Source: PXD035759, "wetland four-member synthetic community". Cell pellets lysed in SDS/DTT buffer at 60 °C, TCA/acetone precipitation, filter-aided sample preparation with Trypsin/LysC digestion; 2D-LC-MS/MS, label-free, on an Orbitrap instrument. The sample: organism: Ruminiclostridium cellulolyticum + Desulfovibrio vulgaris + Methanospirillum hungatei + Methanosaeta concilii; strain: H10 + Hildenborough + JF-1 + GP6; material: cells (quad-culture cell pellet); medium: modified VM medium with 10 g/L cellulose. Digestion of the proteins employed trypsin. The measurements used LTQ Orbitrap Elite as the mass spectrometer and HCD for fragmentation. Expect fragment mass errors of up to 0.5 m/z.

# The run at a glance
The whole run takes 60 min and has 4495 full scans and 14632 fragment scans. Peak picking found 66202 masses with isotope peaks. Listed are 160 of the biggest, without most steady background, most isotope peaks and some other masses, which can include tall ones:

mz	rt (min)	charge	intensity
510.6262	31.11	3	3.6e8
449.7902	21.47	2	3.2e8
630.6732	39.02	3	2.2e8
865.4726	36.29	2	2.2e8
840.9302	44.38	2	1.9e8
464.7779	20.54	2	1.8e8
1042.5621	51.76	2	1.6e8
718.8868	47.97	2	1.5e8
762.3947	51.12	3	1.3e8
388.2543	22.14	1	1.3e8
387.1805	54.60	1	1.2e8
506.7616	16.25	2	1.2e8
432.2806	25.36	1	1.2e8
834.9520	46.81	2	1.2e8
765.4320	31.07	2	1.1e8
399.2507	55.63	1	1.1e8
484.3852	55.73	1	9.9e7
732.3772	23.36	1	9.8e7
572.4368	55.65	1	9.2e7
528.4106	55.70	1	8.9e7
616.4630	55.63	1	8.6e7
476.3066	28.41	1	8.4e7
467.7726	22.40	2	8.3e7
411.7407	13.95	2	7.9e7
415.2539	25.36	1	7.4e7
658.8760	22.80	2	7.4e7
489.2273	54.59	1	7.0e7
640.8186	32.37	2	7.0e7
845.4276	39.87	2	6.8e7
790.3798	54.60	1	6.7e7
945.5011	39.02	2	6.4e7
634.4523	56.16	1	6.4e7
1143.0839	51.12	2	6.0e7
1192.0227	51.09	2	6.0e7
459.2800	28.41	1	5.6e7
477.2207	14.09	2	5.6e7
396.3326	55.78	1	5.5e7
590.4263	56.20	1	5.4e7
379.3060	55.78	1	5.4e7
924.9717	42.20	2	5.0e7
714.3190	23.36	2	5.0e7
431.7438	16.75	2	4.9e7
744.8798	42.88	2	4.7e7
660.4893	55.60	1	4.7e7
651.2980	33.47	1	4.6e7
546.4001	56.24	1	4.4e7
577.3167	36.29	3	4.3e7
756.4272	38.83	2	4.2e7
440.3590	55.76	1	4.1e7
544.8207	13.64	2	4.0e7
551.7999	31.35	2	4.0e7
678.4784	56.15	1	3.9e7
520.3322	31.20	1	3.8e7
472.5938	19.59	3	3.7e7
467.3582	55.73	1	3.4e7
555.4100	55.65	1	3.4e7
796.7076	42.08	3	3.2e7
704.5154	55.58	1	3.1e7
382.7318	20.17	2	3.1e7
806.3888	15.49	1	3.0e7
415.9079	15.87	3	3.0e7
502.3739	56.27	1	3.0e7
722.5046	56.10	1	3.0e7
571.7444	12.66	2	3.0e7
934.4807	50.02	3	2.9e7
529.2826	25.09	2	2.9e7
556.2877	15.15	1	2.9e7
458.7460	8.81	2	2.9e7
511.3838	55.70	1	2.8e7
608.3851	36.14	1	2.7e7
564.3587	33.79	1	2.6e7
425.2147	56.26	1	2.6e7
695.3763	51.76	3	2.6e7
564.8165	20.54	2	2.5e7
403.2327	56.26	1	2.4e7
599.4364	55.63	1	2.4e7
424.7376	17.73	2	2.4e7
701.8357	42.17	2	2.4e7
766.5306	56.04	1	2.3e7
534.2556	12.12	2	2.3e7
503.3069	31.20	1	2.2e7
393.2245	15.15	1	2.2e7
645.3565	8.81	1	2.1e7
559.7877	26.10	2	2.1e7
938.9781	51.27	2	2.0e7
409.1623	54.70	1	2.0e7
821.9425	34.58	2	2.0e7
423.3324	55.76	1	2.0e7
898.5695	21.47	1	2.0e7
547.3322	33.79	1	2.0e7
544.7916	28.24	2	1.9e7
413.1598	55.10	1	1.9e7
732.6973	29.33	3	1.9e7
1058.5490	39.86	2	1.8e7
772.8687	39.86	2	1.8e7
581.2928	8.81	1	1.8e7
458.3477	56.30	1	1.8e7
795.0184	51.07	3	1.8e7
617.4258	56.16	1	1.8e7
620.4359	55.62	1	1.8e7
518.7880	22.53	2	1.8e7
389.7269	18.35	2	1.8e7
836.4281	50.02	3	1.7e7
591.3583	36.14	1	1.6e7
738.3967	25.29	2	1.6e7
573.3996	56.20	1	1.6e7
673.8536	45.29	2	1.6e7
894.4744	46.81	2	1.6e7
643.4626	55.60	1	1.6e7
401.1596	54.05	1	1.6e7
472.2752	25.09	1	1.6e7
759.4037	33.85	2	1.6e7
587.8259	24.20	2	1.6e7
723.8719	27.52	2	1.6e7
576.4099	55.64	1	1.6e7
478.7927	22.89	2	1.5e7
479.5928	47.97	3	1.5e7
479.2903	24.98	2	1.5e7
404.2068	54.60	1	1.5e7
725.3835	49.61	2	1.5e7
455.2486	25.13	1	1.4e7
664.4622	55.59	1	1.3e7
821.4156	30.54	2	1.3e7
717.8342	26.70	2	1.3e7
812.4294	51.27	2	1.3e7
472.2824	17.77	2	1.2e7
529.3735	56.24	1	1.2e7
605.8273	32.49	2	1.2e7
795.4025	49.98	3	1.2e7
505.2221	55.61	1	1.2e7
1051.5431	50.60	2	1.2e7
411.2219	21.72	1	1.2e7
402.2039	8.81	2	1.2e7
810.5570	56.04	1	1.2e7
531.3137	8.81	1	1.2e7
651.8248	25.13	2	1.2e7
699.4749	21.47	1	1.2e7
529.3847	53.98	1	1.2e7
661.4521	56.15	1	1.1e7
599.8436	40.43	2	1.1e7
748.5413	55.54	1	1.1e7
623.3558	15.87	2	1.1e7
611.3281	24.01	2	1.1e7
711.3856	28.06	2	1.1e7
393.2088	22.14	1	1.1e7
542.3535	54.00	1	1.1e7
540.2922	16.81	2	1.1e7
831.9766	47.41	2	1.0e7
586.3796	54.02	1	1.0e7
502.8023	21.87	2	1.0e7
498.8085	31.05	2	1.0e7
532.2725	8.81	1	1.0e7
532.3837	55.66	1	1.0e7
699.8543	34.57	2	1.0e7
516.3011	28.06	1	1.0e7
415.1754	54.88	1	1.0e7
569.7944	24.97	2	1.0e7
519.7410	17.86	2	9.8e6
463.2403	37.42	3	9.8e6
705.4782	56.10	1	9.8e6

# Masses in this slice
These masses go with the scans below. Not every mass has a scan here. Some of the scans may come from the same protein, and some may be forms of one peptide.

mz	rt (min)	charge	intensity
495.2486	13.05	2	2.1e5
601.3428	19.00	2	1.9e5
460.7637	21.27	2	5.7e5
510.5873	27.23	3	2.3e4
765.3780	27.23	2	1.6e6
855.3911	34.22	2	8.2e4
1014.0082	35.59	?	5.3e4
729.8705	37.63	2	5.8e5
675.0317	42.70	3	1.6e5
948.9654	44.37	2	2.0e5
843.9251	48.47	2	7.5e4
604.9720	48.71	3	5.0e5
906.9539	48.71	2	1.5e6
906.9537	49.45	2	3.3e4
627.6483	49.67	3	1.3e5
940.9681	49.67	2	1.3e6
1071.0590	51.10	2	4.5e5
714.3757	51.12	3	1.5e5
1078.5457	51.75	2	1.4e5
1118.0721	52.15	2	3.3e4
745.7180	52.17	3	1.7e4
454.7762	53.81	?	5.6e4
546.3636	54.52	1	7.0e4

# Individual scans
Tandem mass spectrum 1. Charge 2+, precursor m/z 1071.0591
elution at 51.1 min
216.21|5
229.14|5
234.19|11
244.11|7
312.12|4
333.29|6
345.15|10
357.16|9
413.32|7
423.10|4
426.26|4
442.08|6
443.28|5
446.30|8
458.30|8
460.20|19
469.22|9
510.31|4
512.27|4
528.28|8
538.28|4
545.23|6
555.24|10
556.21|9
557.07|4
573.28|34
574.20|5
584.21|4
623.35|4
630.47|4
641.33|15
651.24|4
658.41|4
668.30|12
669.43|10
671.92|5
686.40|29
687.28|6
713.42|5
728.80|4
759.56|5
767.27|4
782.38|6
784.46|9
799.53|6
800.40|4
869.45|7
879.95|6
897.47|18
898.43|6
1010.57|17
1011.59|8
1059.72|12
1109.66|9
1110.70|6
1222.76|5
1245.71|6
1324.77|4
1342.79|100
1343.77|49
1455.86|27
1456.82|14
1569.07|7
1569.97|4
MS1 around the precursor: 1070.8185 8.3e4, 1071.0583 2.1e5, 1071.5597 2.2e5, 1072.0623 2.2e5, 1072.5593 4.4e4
Candidate peptides:
  IDTNEILPWGQDEAILVSK, probability 99%
Source protein: Kelch repeat-containing protein (Ccel_1097, B8HZV6)
What each peak is: 234.19 (y2+); 333.29 (y3+); 446.30 (y4+); 630.47 (y6+); 759.56 (y7+); 1059.72 (y10+); 1245.71 (y11+); 623.35 (y11++); 1342.79 (y12+); 671.92 (y12++); 1455.86 (y13+); 1569.07 (y14+); 229.14 (b2+); 573.28 (b5+); 686.40 (b6+); 799.53 (b7+); 216.21 (y2-H2O+); 1324.77 (y12-H2O+); 897.47 (y16-H2O++); 312.12 (b3-H2O+); 426.26 (b4-H2O+); 555.24 (b5-H2O+); 668.30 (b6-H2O+); 782.38 (b7-NH3+); 545.23 (a5+); 658.41 (a6+); 574.20 (b5+ iso1); 687.28 (b6+ iso1); 800.40 (b7+ iso1); 1343.77 (y12+ iso1); 1456.82 (y13+ iso1); 1569.97 (y14+ iso1)

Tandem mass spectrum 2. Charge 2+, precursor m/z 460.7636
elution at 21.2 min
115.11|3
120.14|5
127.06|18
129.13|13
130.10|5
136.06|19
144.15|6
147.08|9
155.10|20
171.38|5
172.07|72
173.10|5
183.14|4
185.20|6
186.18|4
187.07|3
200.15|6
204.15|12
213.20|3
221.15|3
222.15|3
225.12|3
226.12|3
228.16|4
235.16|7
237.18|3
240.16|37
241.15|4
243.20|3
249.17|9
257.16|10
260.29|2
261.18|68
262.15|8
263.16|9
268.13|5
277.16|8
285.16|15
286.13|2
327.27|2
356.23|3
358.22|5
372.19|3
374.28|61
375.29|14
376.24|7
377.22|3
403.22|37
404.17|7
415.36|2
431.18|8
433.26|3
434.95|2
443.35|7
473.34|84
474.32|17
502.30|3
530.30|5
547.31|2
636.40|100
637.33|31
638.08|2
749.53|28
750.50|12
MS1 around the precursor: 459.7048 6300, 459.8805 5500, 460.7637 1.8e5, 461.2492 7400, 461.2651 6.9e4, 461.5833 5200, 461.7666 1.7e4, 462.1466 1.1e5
Candidate peptides:
  GNIYVIGGK, probability 99%
Source protein: Kelch repeat-containing protein (Ccel_1097, B8HZV6)
What each peak is: 147.08 (y1+); 204.15 (y2+); 261.18 (y3+); 374.28 (y4+); 473.34 (y5+); 636.40 (y6+); 749.53 (y7+); 172.07 (b2+); 285.16 (b3+); 547.31 (b5+); 129.13 (y1-H2O+); 243.20 (y3-H2O+); 356.23 (y4-H2O+); 155.10 (b2-NH3+); 268.13 (b3-NH3+); 431.18 (b4-NH3+); 530.30 (b5-NH3+); 144.15 (a2+); 257.16 (a3+); 136.06 (imm(Y)); 474.32 (y5+ iso1); 637.33 (y6+ iso1); 750.50 (y7+ iso1)

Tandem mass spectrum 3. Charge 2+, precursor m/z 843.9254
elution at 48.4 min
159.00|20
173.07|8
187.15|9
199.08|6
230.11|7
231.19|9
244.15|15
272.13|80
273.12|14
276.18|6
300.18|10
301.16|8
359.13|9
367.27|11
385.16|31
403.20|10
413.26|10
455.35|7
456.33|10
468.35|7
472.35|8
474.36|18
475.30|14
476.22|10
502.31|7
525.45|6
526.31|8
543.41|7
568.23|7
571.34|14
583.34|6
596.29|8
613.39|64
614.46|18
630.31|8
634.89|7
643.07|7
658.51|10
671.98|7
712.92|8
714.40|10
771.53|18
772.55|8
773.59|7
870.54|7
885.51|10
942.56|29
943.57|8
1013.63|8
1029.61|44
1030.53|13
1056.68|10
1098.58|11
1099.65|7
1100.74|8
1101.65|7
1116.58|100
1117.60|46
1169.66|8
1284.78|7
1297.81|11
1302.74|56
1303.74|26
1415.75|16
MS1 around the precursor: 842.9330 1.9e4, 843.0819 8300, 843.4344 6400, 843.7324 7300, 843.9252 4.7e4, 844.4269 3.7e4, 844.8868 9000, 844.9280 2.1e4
Candidate peptides:
  DGVLWSSGNGTPLRID, probability 99%
Source protein: Kelch repeat-containing protein (Ccel_1097, B8HZV6)
What each peak is: 403.20 (y3+); 613.39 (y5+); 714.40 (y6+); 771.53 (y7+); 885.51 (y8+); 942.56 (y9+); 1029.61 (y10+); 1116.58 (y11+); 1302.74 (y12+); 1415.75 (y13+); 173.07 (b2+); 272.13 (b3+); 385.16 (b4+); 571.34 (b5+); 658.51 (b6+); 230.11 (y2-NH3+); 596.29 (y5-NH3+); 1098.58 (y11-H2O+); 367.27 (b4-H2O+); 244.15 (a3+); 543.41 (a5+); 630.31 (a6+); 159.00 (imm(W)); 614.46 (y5+ iso1); 772.55 (y7+ iso1); 943.57 (y9+ iso1); 1030.53 (y10+ iso1); 1117.60 (y11+ iso1); 1303.74 (y12+ iso1)

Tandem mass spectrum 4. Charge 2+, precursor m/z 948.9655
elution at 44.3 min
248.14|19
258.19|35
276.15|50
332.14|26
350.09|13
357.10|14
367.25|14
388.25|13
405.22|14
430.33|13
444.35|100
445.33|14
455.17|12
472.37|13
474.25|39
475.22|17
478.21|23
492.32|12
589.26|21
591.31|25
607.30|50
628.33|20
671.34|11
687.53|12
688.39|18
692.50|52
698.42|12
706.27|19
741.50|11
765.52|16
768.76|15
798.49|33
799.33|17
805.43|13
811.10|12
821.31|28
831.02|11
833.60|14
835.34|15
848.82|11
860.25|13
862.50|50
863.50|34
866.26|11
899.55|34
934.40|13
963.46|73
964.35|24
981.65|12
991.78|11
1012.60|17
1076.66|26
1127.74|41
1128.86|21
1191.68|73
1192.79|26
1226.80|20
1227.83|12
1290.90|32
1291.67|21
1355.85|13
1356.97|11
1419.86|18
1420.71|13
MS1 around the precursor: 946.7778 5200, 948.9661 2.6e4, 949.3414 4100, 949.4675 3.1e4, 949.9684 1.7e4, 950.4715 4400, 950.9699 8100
Candidate peptides:
  DSFQEVDITGITM[+15.9949]PVTK, probability 99%
Source protein: Acetolactate synthase (Ccel_0303, B8I5B0)
What each peak is: 248.14 (y2+); 444.35 (y4+); 591.31 (y5+); 692.50 (y6+); 805.43 (y7+); 862.50 (y8+); 963.46 (y9+); 1076.66 (y10+); 1191.68 (y11+); 1290.90 (y12+); 1419.86 (y13+); 350.09 (b3+); 478.21 (b4+); 607.30 (b5+); 706.27 (b6+); 821.31 (b7+); 934.40 (b8+); 332.14 (b3-H2O+); 589.26 (b5-H2O+); 688.39 (b6-H2O+); 445.33 (y4+ iso1); 863.50 (y8+ iso1); 964.35 (y9+ iso1); 1192.79 (y11+ iso1); 1420.71 (y13+ iso1)

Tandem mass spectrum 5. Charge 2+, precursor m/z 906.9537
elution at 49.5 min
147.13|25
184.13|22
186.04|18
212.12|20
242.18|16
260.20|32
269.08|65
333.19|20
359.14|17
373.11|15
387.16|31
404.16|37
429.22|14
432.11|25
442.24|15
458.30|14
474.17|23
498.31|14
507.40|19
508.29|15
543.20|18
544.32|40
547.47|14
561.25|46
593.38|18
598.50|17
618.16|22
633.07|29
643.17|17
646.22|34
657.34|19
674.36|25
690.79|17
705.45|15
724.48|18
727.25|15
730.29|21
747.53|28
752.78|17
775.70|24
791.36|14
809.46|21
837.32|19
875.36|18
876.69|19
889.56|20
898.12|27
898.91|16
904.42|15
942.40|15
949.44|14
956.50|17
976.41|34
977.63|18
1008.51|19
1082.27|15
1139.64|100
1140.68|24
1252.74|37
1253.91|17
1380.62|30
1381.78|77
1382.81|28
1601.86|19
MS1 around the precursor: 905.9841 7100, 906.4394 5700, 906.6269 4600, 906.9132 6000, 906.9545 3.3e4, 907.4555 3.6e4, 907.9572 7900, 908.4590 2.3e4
Candidate peptides:
  PNGYEIYTQEASSILK, probability 99%
Source protein: Kelch repeat-containing protein (Ccel_1097, B8HZV6)
What each peak is: 147.13 (y1+); 260.20 (y2+); 547.47 (y5+); 747.53 (y7+); 875.36 (y8+); 976.41 (y9+); 1139.64 (y10+); 1252.74 (y11+); 1381.78 (y12+); 1601.86 (y14+); 212.12 (b2+); 269.08 (b3+); 432.11 (b4+); 561.25 (b5+); 674.36 (b6+); 837.32 (b7+); 242.18 (y2-H2O+); 442.24 (y4-H2O+); 543.20 (b5-H2O+); 544.32 (b5-NH3+); 657.34 (b6-NH3+); 184.13 (a2+); 404.16 (a4+); 809.46 (a7+); 898.12 (p-H2O++); 1140.68 (y10+ iso1); 1253.91 (y11+ iso1); 1382.81 (y12+ iso1)

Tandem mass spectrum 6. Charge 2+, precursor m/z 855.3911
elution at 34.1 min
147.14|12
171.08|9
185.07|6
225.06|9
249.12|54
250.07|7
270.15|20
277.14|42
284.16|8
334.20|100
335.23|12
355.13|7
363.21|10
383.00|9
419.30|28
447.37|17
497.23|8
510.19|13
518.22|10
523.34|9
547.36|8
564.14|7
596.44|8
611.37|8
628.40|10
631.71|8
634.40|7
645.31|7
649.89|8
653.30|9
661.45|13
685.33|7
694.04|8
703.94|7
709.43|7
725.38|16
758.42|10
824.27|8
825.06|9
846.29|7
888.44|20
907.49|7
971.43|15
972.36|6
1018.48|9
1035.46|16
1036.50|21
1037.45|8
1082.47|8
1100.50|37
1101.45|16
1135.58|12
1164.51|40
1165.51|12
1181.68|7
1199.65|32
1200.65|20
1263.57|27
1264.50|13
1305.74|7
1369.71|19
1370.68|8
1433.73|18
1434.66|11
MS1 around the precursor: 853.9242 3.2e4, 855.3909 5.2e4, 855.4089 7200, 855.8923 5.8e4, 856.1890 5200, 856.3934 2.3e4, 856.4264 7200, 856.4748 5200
Candidate peptides:
  YLGLVEM[+15.9949]YNTM[+15.9949]TDK, probability 99%
Source protein: Kelch repeat-containing protein (Ccel_1097, B8HZV6)
What each peak is: 147.14 (y1+); 363.21 (y3+); 510.19 (y4+); 611.37 (y5+); 725.38 (y6+); 888.44 (y7+); 1035.46 (y8+); 518.22 (y8++); 1164.51 (y9+); 1263.57 (y10+); 1433.73 (y12+); 277.14 (b2+); 334.20 (b3+); 447.37 (b4+); 1200.65 (b10+); 1018.48 (y8-NH3+); 1082.47 (b9-NH3+); 249.12 (a2+); 419.30 (a4+); 846.29 (p-H2O++); 1165.51 (y9+ iso1); 1264.50 (y10+ iso1); 1434.66 (y12+ iso1)

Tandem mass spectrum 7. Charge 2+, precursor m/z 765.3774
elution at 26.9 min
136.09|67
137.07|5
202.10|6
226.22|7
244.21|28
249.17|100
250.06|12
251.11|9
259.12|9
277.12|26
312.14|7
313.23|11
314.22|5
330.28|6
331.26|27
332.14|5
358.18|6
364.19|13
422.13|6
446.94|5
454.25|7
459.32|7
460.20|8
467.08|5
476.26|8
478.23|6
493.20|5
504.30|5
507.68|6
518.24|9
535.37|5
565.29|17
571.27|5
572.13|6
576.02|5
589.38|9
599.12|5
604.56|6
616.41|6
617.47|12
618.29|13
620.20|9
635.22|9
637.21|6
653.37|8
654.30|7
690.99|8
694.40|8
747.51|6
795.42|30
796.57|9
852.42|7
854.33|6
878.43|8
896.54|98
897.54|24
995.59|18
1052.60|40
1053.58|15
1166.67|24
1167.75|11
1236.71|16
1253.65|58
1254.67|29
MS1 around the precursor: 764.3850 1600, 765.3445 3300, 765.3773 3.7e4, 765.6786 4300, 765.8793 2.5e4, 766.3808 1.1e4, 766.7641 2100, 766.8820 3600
Candidate peptides:
  LYSNGVTTESFSPK, probability 99%
Source protein: Kelch repeat-containing protein (Ccel_1097, B8HZV6)
What each peak is: 244.21 (y2+); 331.26 (y3+); 565.29 (y5+); 694.40 (y6+); 795.42 (y7+); 896.54 (y8+); 995.59 (y9+); 1052.60 (y10+); 1166.67 (y11+); 1253.65 (y12+); 277.12 (b2+); 364.19 (b3+); 535.37 (b5+); 226.22 (y2-H2O+); 313.23 (y3-H2O+); 878.43 (y8-H2O+); 1236.71 (y12-NH3+); 259.12 (b2-H2O+); 460.20 (b4-H2O+); 518.24 (b5-NH3+); 616.41 (b6-H2O+); 617.47 (b6-NH3+); 249.17 (a2+); 136.09 (imm(Y)); 796.57 (y7+ iso1); 897.54 (y8+ iso1); 1053.58 (y10+ iso1); 1167.75 (y11+ iso1); 1254.67 (y12+ iso1)

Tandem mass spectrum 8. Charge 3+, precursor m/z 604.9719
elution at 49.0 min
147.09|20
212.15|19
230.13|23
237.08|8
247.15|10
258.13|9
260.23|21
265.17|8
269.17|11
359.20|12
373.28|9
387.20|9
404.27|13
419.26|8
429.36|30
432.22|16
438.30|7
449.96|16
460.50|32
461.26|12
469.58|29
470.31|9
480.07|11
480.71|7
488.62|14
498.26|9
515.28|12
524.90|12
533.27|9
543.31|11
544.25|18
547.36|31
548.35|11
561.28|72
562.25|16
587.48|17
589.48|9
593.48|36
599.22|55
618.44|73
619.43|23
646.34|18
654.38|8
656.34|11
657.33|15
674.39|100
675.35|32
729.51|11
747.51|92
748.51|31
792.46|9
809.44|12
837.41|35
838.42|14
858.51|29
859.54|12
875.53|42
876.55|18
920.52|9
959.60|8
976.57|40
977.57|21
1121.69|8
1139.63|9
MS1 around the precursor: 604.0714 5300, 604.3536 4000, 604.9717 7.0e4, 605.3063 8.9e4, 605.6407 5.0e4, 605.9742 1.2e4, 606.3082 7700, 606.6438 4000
Same neutral mass as scan 5, in a different charge state and at about the same time. Recurring here: that scan's b7+, y1+, y2+, y5+, y7+, y8+, y9+ and y10+.
Candidate peptides:
  PNGYEIYTQEASSILK, probability 99%
Source protein: Kelch repeat-containing protein (Ccel_1097, B8HZV6)
What each peak is: 147.09 (y1+); 260.23 (y2+); 373.28 (y3+); 460.50 (y4+); 547.36 (y5+); 618.44 (y6+); 747.51 (y7+); 875.53 (y8+); 438.30 (y8++); 976.57 (y9+); 1139.63 (y10+); 212.15 (b2+); 269.17 (b3+); 432.22 (b4+); 561.28 (b5+); 674.39 (b6+); 837.41 (b7+); 265.17 (y5-H2O++); 729.51 (y7-H2O+); 959.60 (y9-NH3+); 1121.69 (y10-H2O+); 792.46 (y14-H2O++); 543.31 (b5-H2O+); 544.25 (b5-NH3+); 656.34 (b6-H2O+); 657.33 (b6-NH3+); 524.90 (b9-H2O++); 589.48 (b10-H2O++); 404.27 (a4+); 533.27 (a5+); 646.34 (a6+); 809.44 (a7+); 858.51 (y15++ or y8-NH3+); 599.22 (p-H2O+++); 548.35 (y5+ iso1); 562.25 (b5+ iso1); 619.43 (y6+ iso1); 675.35 (b6+ iso1); 748.51 (y7+ iso1); 838.42 (b7+ iso1); 876.55 (y8+ iso1); 977.57 (y9+ iso1)

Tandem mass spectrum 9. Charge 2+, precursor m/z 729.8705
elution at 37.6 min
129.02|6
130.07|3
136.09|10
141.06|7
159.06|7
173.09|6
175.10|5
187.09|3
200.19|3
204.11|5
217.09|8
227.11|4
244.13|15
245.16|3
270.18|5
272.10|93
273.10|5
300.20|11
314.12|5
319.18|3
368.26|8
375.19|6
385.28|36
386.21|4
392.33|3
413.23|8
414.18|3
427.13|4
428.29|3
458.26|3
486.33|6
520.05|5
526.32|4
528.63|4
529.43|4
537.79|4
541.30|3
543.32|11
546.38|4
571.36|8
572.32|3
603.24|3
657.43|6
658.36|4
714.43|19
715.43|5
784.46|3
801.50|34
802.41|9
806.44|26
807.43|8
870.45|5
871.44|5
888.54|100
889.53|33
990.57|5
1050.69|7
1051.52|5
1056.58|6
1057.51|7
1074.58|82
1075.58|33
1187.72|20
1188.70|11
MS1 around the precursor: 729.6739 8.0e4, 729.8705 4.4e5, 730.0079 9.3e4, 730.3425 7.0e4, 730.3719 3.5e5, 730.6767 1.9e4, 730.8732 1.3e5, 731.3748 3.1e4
Against scan 3, this peptide measures about 228.11 Da lighter. Shared peaks include scan 3's b2+, b3+, b5+ and b6+. Moved by the same mass: that scan's y3+ to 175.10 (y1+ here), y6+ to 486.33 (y4+ here), y8+ to 657.43 (y6+ here), y9+ to 714.43 (y7+ here), y10+ to 801.50 (y8+ here).
Candidate peptides:
  DGVLWSSGNGTPLR, probability 99%
Source protein: Kelch repeat-containing protein (Ccel_1097, B8HZV6)
What each peak is: 175.10 (y1+); 486.33 (y4+); 657.43 (y6+); 714.43 (y7+); 801.50 (y8+); 888.54 (y9+); 1074.58 (y10+); 1187.72 (y11+); 173.09 (b2+); 272.10 (b3+); 571.36 (b5+); 658.36 (b6+); 270.18 (y2-H2O+); 526.32 (y5-NH3+); 870.45 (y9-H2O+); 244.13 (a3+); 368.26 (y3-NH3+ or b4-NH3+); 385.28 (y3+ or b4+); 543.32 (y5+ or a5+); 159.06 (imm(W)); 572.32 (b5+ iso1); 715.43 (y7+ iso1); 889.53 (y9+ iso1); 1075.58 (y10+ iso1); 1188.70 (y11+ iso1)

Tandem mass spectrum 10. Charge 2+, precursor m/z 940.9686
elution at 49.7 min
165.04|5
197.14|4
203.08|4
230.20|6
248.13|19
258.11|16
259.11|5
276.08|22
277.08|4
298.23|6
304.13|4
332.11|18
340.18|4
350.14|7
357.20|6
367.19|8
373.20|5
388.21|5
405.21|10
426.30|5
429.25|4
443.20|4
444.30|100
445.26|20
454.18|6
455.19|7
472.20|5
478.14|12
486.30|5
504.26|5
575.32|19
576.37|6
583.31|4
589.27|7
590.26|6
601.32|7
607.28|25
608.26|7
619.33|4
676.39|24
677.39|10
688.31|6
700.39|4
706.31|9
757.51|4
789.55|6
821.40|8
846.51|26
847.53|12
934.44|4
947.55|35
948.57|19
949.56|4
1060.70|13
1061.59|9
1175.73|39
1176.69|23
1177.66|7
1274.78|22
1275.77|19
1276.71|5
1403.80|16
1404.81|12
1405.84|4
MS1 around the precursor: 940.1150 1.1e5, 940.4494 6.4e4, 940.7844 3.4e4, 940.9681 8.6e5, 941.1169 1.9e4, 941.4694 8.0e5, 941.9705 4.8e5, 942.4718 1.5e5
Compared with scan 4, this peptide measures about 15.99 Da lighter. The peaks in common include scan 4's b3+, b4+, b5+, b6+, b7+, b8+, y2+ and y4+. Moved by the same mass: that scan's y5+ to 575.32, y6+ to 676.39, y7+ to 789.55, y8+ to 846.51, y9+ to 947.55.
Candidate peptides:
  DSFQEVDITGITMPVTK, probability 99%
Source protein: Acetolactate synthase (Ccel_0303, B8I5B0)
What each peak is: 248.13 (y2+); 444.30 (y4+); 575.32 (y5+); 676.39 (y6+); 789.55 (y7+); 846.51 (y8+); 947.55 (y9+); 1060.70 (y10+); 1175.73 (y11+); 1274.78 (y12+); 1403.80 (y13+); 203.08 (b2+); 350.14 (b3+); 478.14 (b4+); 607.28 (b5+); 706.31 (b6+); 821.40 (b7+); 934.44 (b8+); 230.20 (y2-H2O+); 426.30 (y4-H2O+); 332.11 (b3-H2O+); 589.27 (b5-H2O+); 688.31 (b6-H2O+); 445.26 (y4+ iso1); 576.37 (y5+ iso1); 608.26 (b5+ iso1); 677.39 (y6+ iso1); 847.53 (y8+ iso1); 948.57 (y9+ iso1); 1061.59 (y10+ iso1); 1176.69 (y11+ iso1); 1275.77 (y12+ iso1); 1404.81 (y13+ iso1)

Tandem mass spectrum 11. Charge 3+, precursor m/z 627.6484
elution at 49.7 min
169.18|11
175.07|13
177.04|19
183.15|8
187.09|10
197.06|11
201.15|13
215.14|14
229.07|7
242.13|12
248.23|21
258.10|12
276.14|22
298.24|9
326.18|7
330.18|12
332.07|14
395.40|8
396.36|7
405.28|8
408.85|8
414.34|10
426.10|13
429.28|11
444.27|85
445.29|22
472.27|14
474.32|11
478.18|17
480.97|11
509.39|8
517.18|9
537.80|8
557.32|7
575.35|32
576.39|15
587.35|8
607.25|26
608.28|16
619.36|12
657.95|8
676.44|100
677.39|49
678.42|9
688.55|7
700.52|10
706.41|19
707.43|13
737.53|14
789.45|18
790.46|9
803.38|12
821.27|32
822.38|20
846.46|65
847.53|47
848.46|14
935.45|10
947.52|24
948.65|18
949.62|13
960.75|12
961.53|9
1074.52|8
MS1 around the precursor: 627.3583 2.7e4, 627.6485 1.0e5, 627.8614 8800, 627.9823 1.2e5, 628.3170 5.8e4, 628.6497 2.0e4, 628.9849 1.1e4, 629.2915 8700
The same neutral mass as scan 10, in a different charge state and at about the same time. Recurring here: scan 10's b7+, y2+, y4+, y5+, y6+, y7+, y8+ and y9+.
Candidate peptides:
  DSFQEVDITGITMPVTK, probability 99%
Source protein: Acetolactate synthase (Ccel_0303, B8I5B0)
What each peak is: 248.23 (y2+); 444.27 (y4+); 575.35 (y5+); 676.44 (y6+); 789.45 (y7+); 395.40 (y7++); 846.46 (y8+); 947.52 (y9+); 474.32 (y9++); 478.18 (b4+); 607.25 (b5+); 706.41 (b6+); 821.27 (b7+); 330.18 (y3-NH3+); 557.32 (y5-H2O+); 332.07 (b3-H2O+); 803.38 (b7-H2O+); 509.39 (b9-H2O++); 1074.52 (b10-H2O+); 537.80 (b10-H2O++); 175.07 (a2+); 445.29 (y4+ iso1); 576.39 (y5+ iso1); 677.39 (y6+ iso1); 790.46 (y7+ iso1); 822.38 (b7+ iso1); 948.65 (y9+ iso1)

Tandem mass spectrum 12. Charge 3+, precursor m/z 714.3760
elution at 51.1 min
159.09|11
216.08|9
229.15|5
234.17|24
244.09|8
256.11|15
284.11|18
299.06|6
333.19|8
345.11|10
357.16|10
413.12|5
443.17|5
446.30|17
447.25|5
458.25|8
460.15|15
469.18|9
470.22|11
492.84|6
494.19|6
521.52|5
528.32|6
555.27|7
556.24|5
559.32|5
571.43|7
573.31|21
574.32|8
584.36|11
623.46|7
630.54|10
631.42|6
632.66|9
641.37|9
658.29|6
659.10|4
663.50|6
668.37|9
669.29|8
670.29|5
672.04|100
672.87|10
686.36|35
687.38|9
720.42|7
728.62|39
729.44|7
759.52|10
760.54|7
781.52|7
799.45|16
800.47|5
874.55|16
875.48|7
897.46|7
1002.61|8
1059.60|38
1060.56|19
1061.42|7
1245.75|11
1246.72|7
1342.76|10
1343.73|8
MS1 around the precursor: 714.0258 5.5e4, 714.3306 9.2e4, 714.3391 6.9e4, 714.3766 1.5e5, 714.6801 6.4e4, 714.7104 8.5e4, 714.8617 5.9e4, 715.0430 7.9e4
The same neutral mass as scan 1, in a different charge state and at about the same time. Shared peaks include that scan's y4+, y6+, y7+, y10+, y11+, y11++, y12+ and y12++.
Candidate peptides:
  IDTNEILPWGQDEAILVSK, probability 99%
Source protein: Kelch repeat-containing protein (Ccel_1097, B8HZV6)
What each peak is: 234.17 (y2+); 333.19 (y3+); 446.30 (y4+); 559.32 (y5+); 630.54 (y6+); 759.52 (y7+); 874.55 (y8+); 1002.61 (y9+); 1059.60 (y10+); 1245.75 (y11+); 623.46 (y11++); 1342.76 (y12+); 672.04 (y12++); 728.62 (y13++); 229.15 (b2+); 573.31 (b5+); 686.36 (b6+); 799.45 (b7+); 492.84 (y9-H2O++); 521.52 (y10-H2O++); 555.27 (b5-H2O+); 668.37 (b6-H2O+); 781.52 (b7-H2O+); 159.09 (imm(W)); 447.25 (y4+ iso1); 574.32 (b5+ iso1); 687.38 (b6+ iso1); 800.47 (b7+ iso1); 875.48 (y8+ iso1); 1060.56 (y10+ iso1); 1246.72 (y11+ iso1); 1343.73 (y12+ iso1)

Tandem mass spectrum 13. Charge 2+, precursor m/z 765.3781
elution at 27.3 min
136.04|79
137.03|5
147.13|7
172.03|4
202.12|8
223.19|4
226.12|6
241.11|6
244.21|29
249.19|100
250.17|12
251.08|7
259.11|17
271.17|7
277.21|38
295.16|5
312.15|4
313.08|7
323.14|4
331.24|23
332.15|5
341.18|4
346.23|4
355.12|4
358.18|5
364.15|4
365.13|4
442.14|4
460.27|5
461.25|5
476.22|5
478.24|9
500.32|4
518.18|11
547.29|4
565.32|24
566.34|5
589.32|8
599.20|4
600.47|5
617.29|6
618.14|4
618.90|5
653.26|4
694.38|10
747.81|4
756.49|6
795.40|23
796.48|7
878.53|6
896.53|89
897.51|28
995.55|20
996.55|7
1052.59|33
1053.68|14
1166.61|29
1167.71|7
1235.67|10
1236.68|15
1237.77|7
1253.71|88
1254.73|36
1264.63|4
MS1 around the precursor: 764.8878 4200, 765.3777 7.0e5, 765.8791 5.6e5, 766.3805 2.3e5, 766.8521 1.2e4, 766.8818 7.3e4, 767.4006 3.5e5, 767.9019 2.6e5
Same precursor as scan 7 and at about the same time. Recurring here: that scan's y5+, y6+, y7+, y8+, y9+, y10+, y11+ and y12+.
Candidate peptides:
  LYSNGVTTESFSPK, probability 99%
Source protein: Kelch repeat-containing protein (Ccel_1097, B8HZV6)
What each peak is: 147.13 (y1+); 244.21 (y2+); 331.24 (y3+); 565.32 (y5+); 694.38 (y6+); 795.40 (y7+); 896.53 (y8+); 995.55 (y9+); 1052.59 (y10+); 1166.61 (y11+); 1253.71 (y12+); 277.21 (b2+); 364.15 (b3+); 226.12 (y2-H2O+); 547.29 (y5-H2O+); 878.53 (y8-H2O+); 1235.67 (y12-H2O+); 1236.68 (y12-NH3+); 259.11 (b2-H2O+); 346.23 (b3-H2O+); 518.18 (b5-NH3+); 617.29 (b6-NH3+); 249.19 (a2+); 478.24 (b4+ or y4+); 756.49 (p-H2O++); 136.04 (imm(Y)); 566.34 (y5+ iso1); 796.48 (y7+ iso1); 897.51 (y8+ iso1); 996.55 (y9+ iso1); 1053.68 (y10+ iso1); 1167.71 (y11+ iso1); 1237.77 (y12-NH3+ iso1); 1254.73 (y12+ iso1)

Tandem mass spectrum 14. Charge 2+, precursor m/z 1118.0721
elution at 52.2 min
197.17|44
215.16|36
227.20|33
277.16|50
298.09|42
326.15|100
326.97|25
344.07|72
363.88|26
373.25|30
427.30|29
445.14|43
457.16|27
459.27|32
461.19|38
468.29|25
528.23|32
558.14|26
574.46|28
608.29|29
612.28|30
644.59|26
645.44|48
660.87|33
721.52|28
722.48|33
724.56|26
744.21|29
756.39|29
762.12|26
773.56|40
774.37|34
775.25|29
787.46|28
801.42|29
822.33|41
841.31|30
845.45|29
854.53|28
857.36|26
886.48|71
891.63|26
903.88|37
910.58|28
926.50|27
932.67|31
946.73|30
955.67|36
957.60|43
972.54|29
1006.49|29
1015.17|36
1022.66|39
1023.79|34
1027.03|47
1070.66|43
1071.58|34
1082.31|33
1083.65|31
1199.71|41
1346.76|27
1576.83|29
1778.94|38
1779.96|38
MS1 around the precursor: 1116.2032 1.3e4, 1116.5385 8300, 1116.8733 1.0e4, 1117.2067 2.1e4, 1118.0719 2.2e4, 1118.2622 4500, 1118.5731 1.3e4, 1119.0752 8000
Candidate peptides:
  LTEITTDDFELAIQAINEAK, probability 99%
Source protein: Acetolactate synthase (Ccel_0303, B8I5B0)
What each peak is: 461.19 (y4+); 574.46 (y5+); 645.44 (y6+); 773.56 (y7+); 886.48 (y8+); 957.60 (y9+); 1070.66 (y10+); 1199.71 (y11+); 1346.76 (y12+); 1576.83 (y14+); 1778.94 (y16+); 946.73 (y17++); 215.16 (b2+); 457.16 (b4+); 197.17 (b2-H2O+); 326.15 (b3-H2O+); 756.39 (b7-H2O+ or y7-NH3+); 1071.58 (y10+ iso1); 1779.96 (y16+ iso1)

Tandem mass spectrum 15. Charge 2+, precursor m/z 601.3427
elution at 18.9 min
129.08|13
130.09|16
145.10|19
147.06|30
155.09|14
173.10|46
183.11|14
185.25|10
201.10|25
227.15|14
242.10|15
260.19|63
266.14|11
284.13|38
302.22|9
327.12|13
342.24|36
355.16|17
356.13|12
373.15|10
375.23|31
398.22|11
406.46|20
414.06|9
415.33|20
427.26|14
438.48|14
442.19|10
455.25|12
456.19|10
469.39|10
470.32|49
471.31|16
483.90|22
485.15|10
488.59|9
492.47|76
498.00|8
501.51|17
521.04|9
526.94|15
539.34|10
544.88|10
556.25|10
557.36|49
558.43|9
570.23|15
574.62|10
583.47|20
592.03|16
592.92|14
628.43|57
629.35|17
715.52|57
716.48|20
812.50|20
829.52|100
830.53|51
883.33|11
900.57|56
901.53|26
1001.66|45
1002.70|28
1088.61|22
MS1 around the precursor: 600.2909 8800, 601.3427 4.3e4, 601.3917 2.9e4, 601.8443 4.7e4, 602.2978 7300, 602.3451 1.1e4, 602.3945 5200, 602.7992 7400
Candidate peptides:
  LSTANSASPIIK, probability 99%
Source protein: Kelch repeat-containing protein (Ccel_1097, B8HZV6)
What each peak is: 147.06 (y1+); 260.19 (y2+); 470.32 (y4+); 557.36 (y5+); 628.43 (y6+); 715.52 (y7+); 829.52 (y8+); 415.33 (y8++); 900.57 (y9+); 1001.66 (y10+); 501.51 (y10++); 1088.61 (y11+); 544.88 (y11++); 201.10 (b2+); 302.22 (b3+); 373.15 (b4+); 129.08 (y1-H2O+); 130.09 (y1-NH3+); 539.34 (y5-H2O+); 183.11 (b2-H2O+); 284.13 (b3-H2O+); 355.16 (b4-H2O+); 556.25 (b6-H2O+); 173.10 (a2+); 471.31 (y4+ iso1); 558.43 (y5+ iso1); 629.35 (y6+ iso1); 716.48 (y7+ iso1); 830.53 (y8+ iso1); 901.53 (y9+ iso1); 1002.70 (y10+ iso1)

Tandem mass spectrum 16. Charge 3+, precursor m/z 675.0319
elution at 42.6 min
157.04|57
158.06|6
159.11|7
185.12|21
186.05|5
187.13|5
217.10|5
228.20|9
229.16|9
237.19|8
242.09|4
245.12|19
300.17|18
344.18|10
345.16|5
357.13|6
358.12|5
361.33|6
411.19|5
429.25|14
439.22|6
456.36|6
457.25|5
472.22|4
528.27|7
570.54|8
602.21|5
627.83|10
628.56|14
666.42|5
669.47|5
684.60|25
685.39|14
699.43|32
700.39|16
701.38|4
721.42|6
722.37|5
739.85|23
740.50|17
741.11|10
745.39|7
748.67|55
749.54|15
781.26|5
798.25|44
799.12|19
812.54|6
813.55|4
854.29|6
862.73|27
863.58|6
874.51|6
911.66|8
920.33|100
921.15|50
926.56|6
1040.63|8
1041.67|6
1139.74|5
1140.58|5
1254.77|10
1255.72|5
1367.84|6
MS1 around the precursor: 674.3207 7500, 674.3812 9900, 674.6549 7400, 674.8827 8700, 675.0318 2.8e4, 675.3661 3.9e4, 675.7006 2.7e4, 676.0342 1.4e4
Candidate peptides:
  ALDEVQLDVNNLPARLDK, probability 99%
Source protein: Kelch repeat-containing protein (Ccel_1097, B8HZV6)
What each peak is: 699.43 (y6+); 812.54 (y7+); 926.56 (y8+); 1040.63 (y9+); 1139.74 (y10+); 570.54 (y10++); 1254.77 (y11+); 627.83 (y11++); 1367.84 (y12+); 684.60 (y12++); 748.67 (y13++); 798.25 (y14++); 862.73 (y15++); 920.33 (y16++); 185.12 (b2+); 300.17 (b3+); 429.25 (b4+); 528.27 (b5+); 245.12 (y2-NH3+); 357.13 (y3-H2O+); 411.19 (b4-H2O+); 157.04 (a2+); 739.85 (y13-NH3++ or y13-H2O++); 700.39 (y6+ iso1); 1041.67 (y9+ iso1); 1255.72 (y11+ iso1)

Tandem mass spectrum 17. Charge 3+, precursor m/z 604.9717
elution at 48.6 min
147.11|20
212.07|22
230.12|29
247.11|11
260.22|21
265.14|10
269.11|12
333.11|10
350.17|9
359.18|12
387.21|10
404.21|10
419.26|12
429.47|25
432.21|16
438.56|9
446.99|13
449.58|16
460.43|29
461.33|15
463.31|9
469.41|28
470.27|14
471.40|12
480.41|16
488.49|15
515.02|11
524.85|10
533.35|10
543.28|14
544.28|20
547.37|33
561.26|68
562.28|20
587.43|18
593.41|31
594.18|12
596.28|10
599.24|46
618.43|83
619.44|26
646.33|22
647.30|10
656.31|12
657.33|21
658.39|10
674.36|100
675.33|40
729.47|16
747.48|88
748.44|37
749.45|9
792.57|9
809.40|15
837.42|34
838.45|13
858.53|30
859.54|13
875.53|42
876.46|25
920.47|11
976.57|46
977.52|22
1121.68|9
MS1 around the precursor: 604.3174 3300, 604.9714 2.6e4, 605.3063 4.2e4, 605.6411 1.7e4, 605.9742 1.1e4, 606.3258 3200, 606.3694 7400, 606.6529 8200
The same neutral mass as scan 5, at another charge. Recurring here: scan 5's b6+, b7+, y1+, y2+, y5+, y7+, y8+ and y9+.
Candidate peptides:
  PNGYEIYTQEASSILK, probability 99%
Source protein: Kelch repeat-containing protein (Ccel_1097, B8HZV6)
What each peak is: 147.11 (y1+); 260.22 (y2+); 460.43 (y4+); 547.37 (y5+); 618.43 (y6+); 747.48 (y7+); 875.53 (y8+); 438.56 (y8++); 976.57 (y9+); 858.53 (y15++); 212.07 (b2+); 269.11 (b3+); 432.21 (b4+); 561.26 (b5+); 674.36 (b6+); 837.42 (b7+); 729.47 (y7-H2O+); 429.47 (y8-H2O++); 792.57 (y14-H2O++); 543.28 (b5-H2O+); 544.28 (b5-NH3+); 656.31 (b6-H2O+); 657.33 (b6-NH3+); 920.47 (b8-H2O+); 524.85 (b9-H2O++); 404.21 (a4+); 646.33 (a6+); 809.40 (a7+); 599.24 (p-H2O+++); 562.28 (b5+ iso1); 619.44 (y6+ iso1); 658.39 (b6-NH3+ iso1); 675.33 (b6+ iso1); 748.44 (y7+ iso1); 838.45 (b7+ iso1); 876.46 (y8+ iso1); 977.52 (y9+ iso1)

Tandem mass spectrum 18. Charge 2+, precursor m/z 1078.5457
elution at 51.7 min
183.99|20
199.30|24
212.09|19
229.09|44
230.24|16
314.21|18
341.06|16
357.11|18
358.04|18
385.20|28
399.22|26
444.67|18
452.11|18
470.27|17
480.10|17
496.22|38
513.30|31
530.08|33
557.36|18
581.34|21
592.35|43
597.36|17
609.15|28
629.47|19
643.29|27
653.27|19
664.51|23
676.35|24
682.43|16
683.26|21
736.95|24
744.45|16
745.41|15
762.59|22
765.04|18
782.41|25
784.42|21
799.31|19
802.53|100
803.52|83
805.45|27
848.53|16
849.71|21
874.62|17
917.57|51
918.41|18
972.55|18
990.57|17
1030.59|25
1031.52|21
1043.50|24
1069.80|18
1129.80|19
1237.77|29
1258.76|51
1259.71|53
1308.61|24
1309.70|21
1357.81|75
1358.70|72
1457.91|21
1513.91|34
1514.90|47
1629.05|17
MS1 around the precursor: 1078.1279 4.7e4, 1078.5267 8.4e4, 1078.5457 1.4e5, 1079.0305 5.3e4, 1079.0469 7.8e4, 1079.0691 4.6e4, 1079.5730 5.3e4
Candidate peptides:
  NNEGDLGVVEVLDPITGTWK, probability 99%
Source protein: Kelch repeat-containing protein (Ccel_1097, B8HZV6)
What each peak is: 592.35 (y5+); 802.53 (y7+); 917.57 (y8+); 1030.59 (y9+); 1129.80 (y10+); 1258.76 (y11+); 1357.81 (y12+); 1513.91 (y14+); 229.09 (b2+); 530.08 (b5+); 643.29 (b6+); 799.31 (b8+); 784.42 (y7-H2O+); 212.09 (b2-NH3+); 513.30 (b5-NH3+); 682.43 (b7-H2O+); 683.26 (b7-NH3+); 782.41 (b8-NH3+); 1069.80 (p-H2O++); 918.41 (y8+ iso1); 1358.70 (y12+ iso1)

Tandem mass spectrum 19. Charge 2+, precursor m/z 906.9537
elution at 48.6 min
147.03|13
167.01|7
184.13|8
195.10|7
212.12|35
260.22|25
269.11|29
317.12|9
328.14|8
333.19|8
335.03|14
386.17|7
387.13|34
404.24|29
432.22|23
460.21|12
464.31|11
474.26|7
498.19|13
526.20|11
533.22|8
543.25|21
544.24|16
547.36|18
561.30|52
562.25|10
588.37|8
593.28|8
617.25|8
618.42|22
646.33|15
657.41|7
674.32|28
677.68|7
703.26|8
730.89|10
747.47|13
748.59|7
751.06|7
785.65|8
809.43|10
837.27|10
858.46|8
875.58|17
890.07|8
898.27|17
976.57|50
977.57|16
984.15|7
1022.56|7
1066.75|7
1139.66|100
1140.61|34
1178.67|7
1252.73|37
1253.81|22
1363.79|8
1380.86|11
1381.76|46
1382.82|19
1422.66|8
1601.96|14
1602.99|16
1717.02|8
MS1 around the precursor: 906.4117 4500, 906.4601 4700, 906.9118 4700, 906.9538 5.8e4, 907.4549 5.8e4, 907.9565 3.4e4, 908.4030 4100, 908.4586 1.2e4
Same precursor as scan 5. The peaks in common include scan 5's y5+, y7+, y8+, y9+, y10+, y11+, y12+ and y14+.
Candidate peptides:
  PNGYEIYTQEASSILK, probability 99%
Source protein: Kelch repeat-containing protein (Ccel_1097, B8HZV6)
What each peak is: 147.03 (y1+); 260.22 (y2+); 460.21 (y4+); 547.36 (y5+); 618.42 (y6+); 747.47 (y7+); 875.58 (y8+); 976.57 (y9+); 1139.66 (y10+); 1252.73 (y11+); 1381.76 (y12+); 1601.96 (y14+); 212.12 (b2+); 269.11 (b3+); 432.22 (b4+); 561.30 (b5+); 674.32 (b6+); 837.27 (b7+); 1363.79 (y12-H2O+); 195.10 (b2-NH3+); 543.25 (b5-H2O+); 657.41 (b6-NH3+); 1178.67 (b10-NH3+); 1422.66 (b13-H2O+); 184.13 (a2+); 404.24 (a4+); 533.22 (a5+); 646.33 (a6+); 809.43 (a7+); 898.27 (p-H2O++); 562.25 (b5+ iso1); 748.59 (y7+ iso1); 977.57 (y9+ iso1); 1140.61 (y10+ iso1); 1253.81 (y11+ iso1); 1382.82 (y12+ iso1); 1602.99 (y14+ iso1)

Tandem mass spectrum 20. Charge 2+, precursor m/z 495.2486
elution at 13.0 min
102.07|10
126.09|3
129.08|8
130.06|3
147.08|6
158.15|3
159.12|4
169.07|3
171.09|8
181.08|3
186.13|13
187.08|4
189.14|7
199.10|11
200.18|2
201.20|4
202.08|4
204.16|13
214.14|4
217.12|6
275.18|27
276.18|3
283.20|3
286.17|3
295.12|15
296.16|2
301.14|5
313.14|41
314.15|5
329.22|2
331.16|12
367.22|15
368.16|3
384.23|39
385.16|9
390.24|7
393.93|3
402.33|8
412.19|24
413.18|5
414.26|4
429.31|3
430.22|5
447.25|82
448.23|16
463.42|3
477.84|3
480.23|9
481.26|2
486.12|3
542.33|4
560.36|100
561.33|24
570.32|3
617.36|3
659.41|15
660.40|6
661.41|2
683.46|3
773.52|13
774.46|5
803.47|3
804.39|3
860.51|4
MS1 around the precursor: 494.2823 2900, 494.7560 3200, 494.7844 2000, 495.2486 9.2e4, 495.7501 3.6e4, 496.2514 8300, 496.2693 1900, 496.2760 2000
Candidate peptides:
  ESNVLGDAGK, probability 99%
Source protein: GerMN domain-containing protein (Ccel_2216, B8I4Q4)
What each peak is: 147.08 (y1+); 204.16 (y2+); 275.18 (y3+); 390.24 (y4+); 447.25 (y5+); 560.36 (y6+); 659.41 (y7+); 773.52 (y8+); 860.51 (y9+); 217.12 (b2+); 331.16 (b3+); 129.08 (y1-H2O+); 186.13 (y2-H2O+); 429.31 (y5-H2O+); 542.33 (y6-H2O+); 199.10 (b2-H2O+); 313.14 (b3-H2O+); 412.19 (b4-H2O+); 102.07 (a1+); 189.14 (a2+); 402.33 (a4+); 448.23 (y5+ iso1); 561.33 (y6+ iso1); 660.40 (y7+ iso1); 774.46 (y8+ iso1)

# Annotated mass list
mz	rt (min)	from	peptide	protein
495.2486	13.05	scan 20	ESNVLGDAGK	GerMN domain-containing protein (B8I4Q4)
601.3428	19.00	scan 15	LSTANSASPIIK	Kelch repeat-containing protein (B8HZV6)
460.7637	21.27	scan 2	GNIYVIGGK	Kelch repeat-containing protein (B8HZV6)
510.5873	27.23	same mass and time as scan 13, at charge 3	LYSNGVTTESFSPK	Kelch repeat-containing protein (B8HZV6)
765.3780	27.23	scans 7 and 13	LYSNGVTTESFSPK	Kelch repeat-containing protein (B8HZV6)
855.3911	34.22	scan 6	YLGLVEM[+15.9949]YNTM[+15.9949]TDK	Kelch repeat-containing protein (B8HZV6)
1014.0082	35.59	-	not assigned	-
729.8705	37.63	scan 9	DGVLWSSGNGTPLR	Kelch repeat-containing protein (B8HZV6)
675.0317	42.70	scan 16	ALDEVQLDVNNLPARLDK	Kelch repeat-containing protein (B8HZV6)
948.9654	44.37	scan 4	DSFQEVDITGITM[+15.9949]PVTK	Acetolactate synthase (B8I5B0)
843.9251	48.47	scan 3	DGVLWSSGNGTPLRID	Kelch repeat-containing protein (B8HZV6)
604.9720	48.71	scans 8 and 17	PNGYEIYTQEASSILK	Kelch repeat-containing protein (B8HZV6)
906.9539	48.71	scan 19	PNGYEIYTQEASSILK	Kelch repeat-containing protein (B8HZV6)
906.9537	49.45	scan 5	PNGYEIYTQEASSILK	Kelch repeat-containing protein (B8HZV6)
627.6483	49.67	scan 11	DSFQEVDITGITMPVTK	Acetolactate synthase (B8I5B0)
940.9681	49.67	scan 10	DSFQEVDITGITMPVTK	Acetolactate synthase (B8I5B0)
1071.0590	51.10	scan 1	IDTNEILPWGQDEAILVSK	Kelch repeat-containing protein (B8HZV6)
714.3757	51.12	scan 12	IDTNEILPWGQDEAILVSK	Kelch repeat-containing protein (B8HZV6)
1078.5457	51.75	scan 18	NNEGDLGVVEVLDPITGTWK	Kelch repeat-containing protein (B8HZV6)
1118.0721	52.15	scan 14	LTEITTDDFELAIQAINEAK	Acetolactate synthase (B8I5B0)
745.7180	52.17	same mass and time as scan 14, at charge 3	LTEITTDDFELAIQAINEAK	Acetolactate synthase (B8I5B0)
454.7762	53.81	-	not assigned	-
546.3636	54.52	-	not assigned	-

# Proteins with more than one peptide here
- Scans 1, 2, 3, 5, 6, 7, 8, 9, 12, 13, 15, 16, 17, 18 and 19: 10 peptides of Kelch repeat-containing protein (Ccel_1097, B8HZV6). These scans cover residues 294-307, 432-447, 617-635, 695-710, 949-960, 1238-1255, 1344-1352, 1357-1370 and 1497-1516 of its 1557 residues.
- Scans 4, 10, 11 and 14: 2 peptides of Acetolactate synthase (Ccel_0303, B8I5B0). These scans cover residues 111-127 and 187-206 of its 559 residues.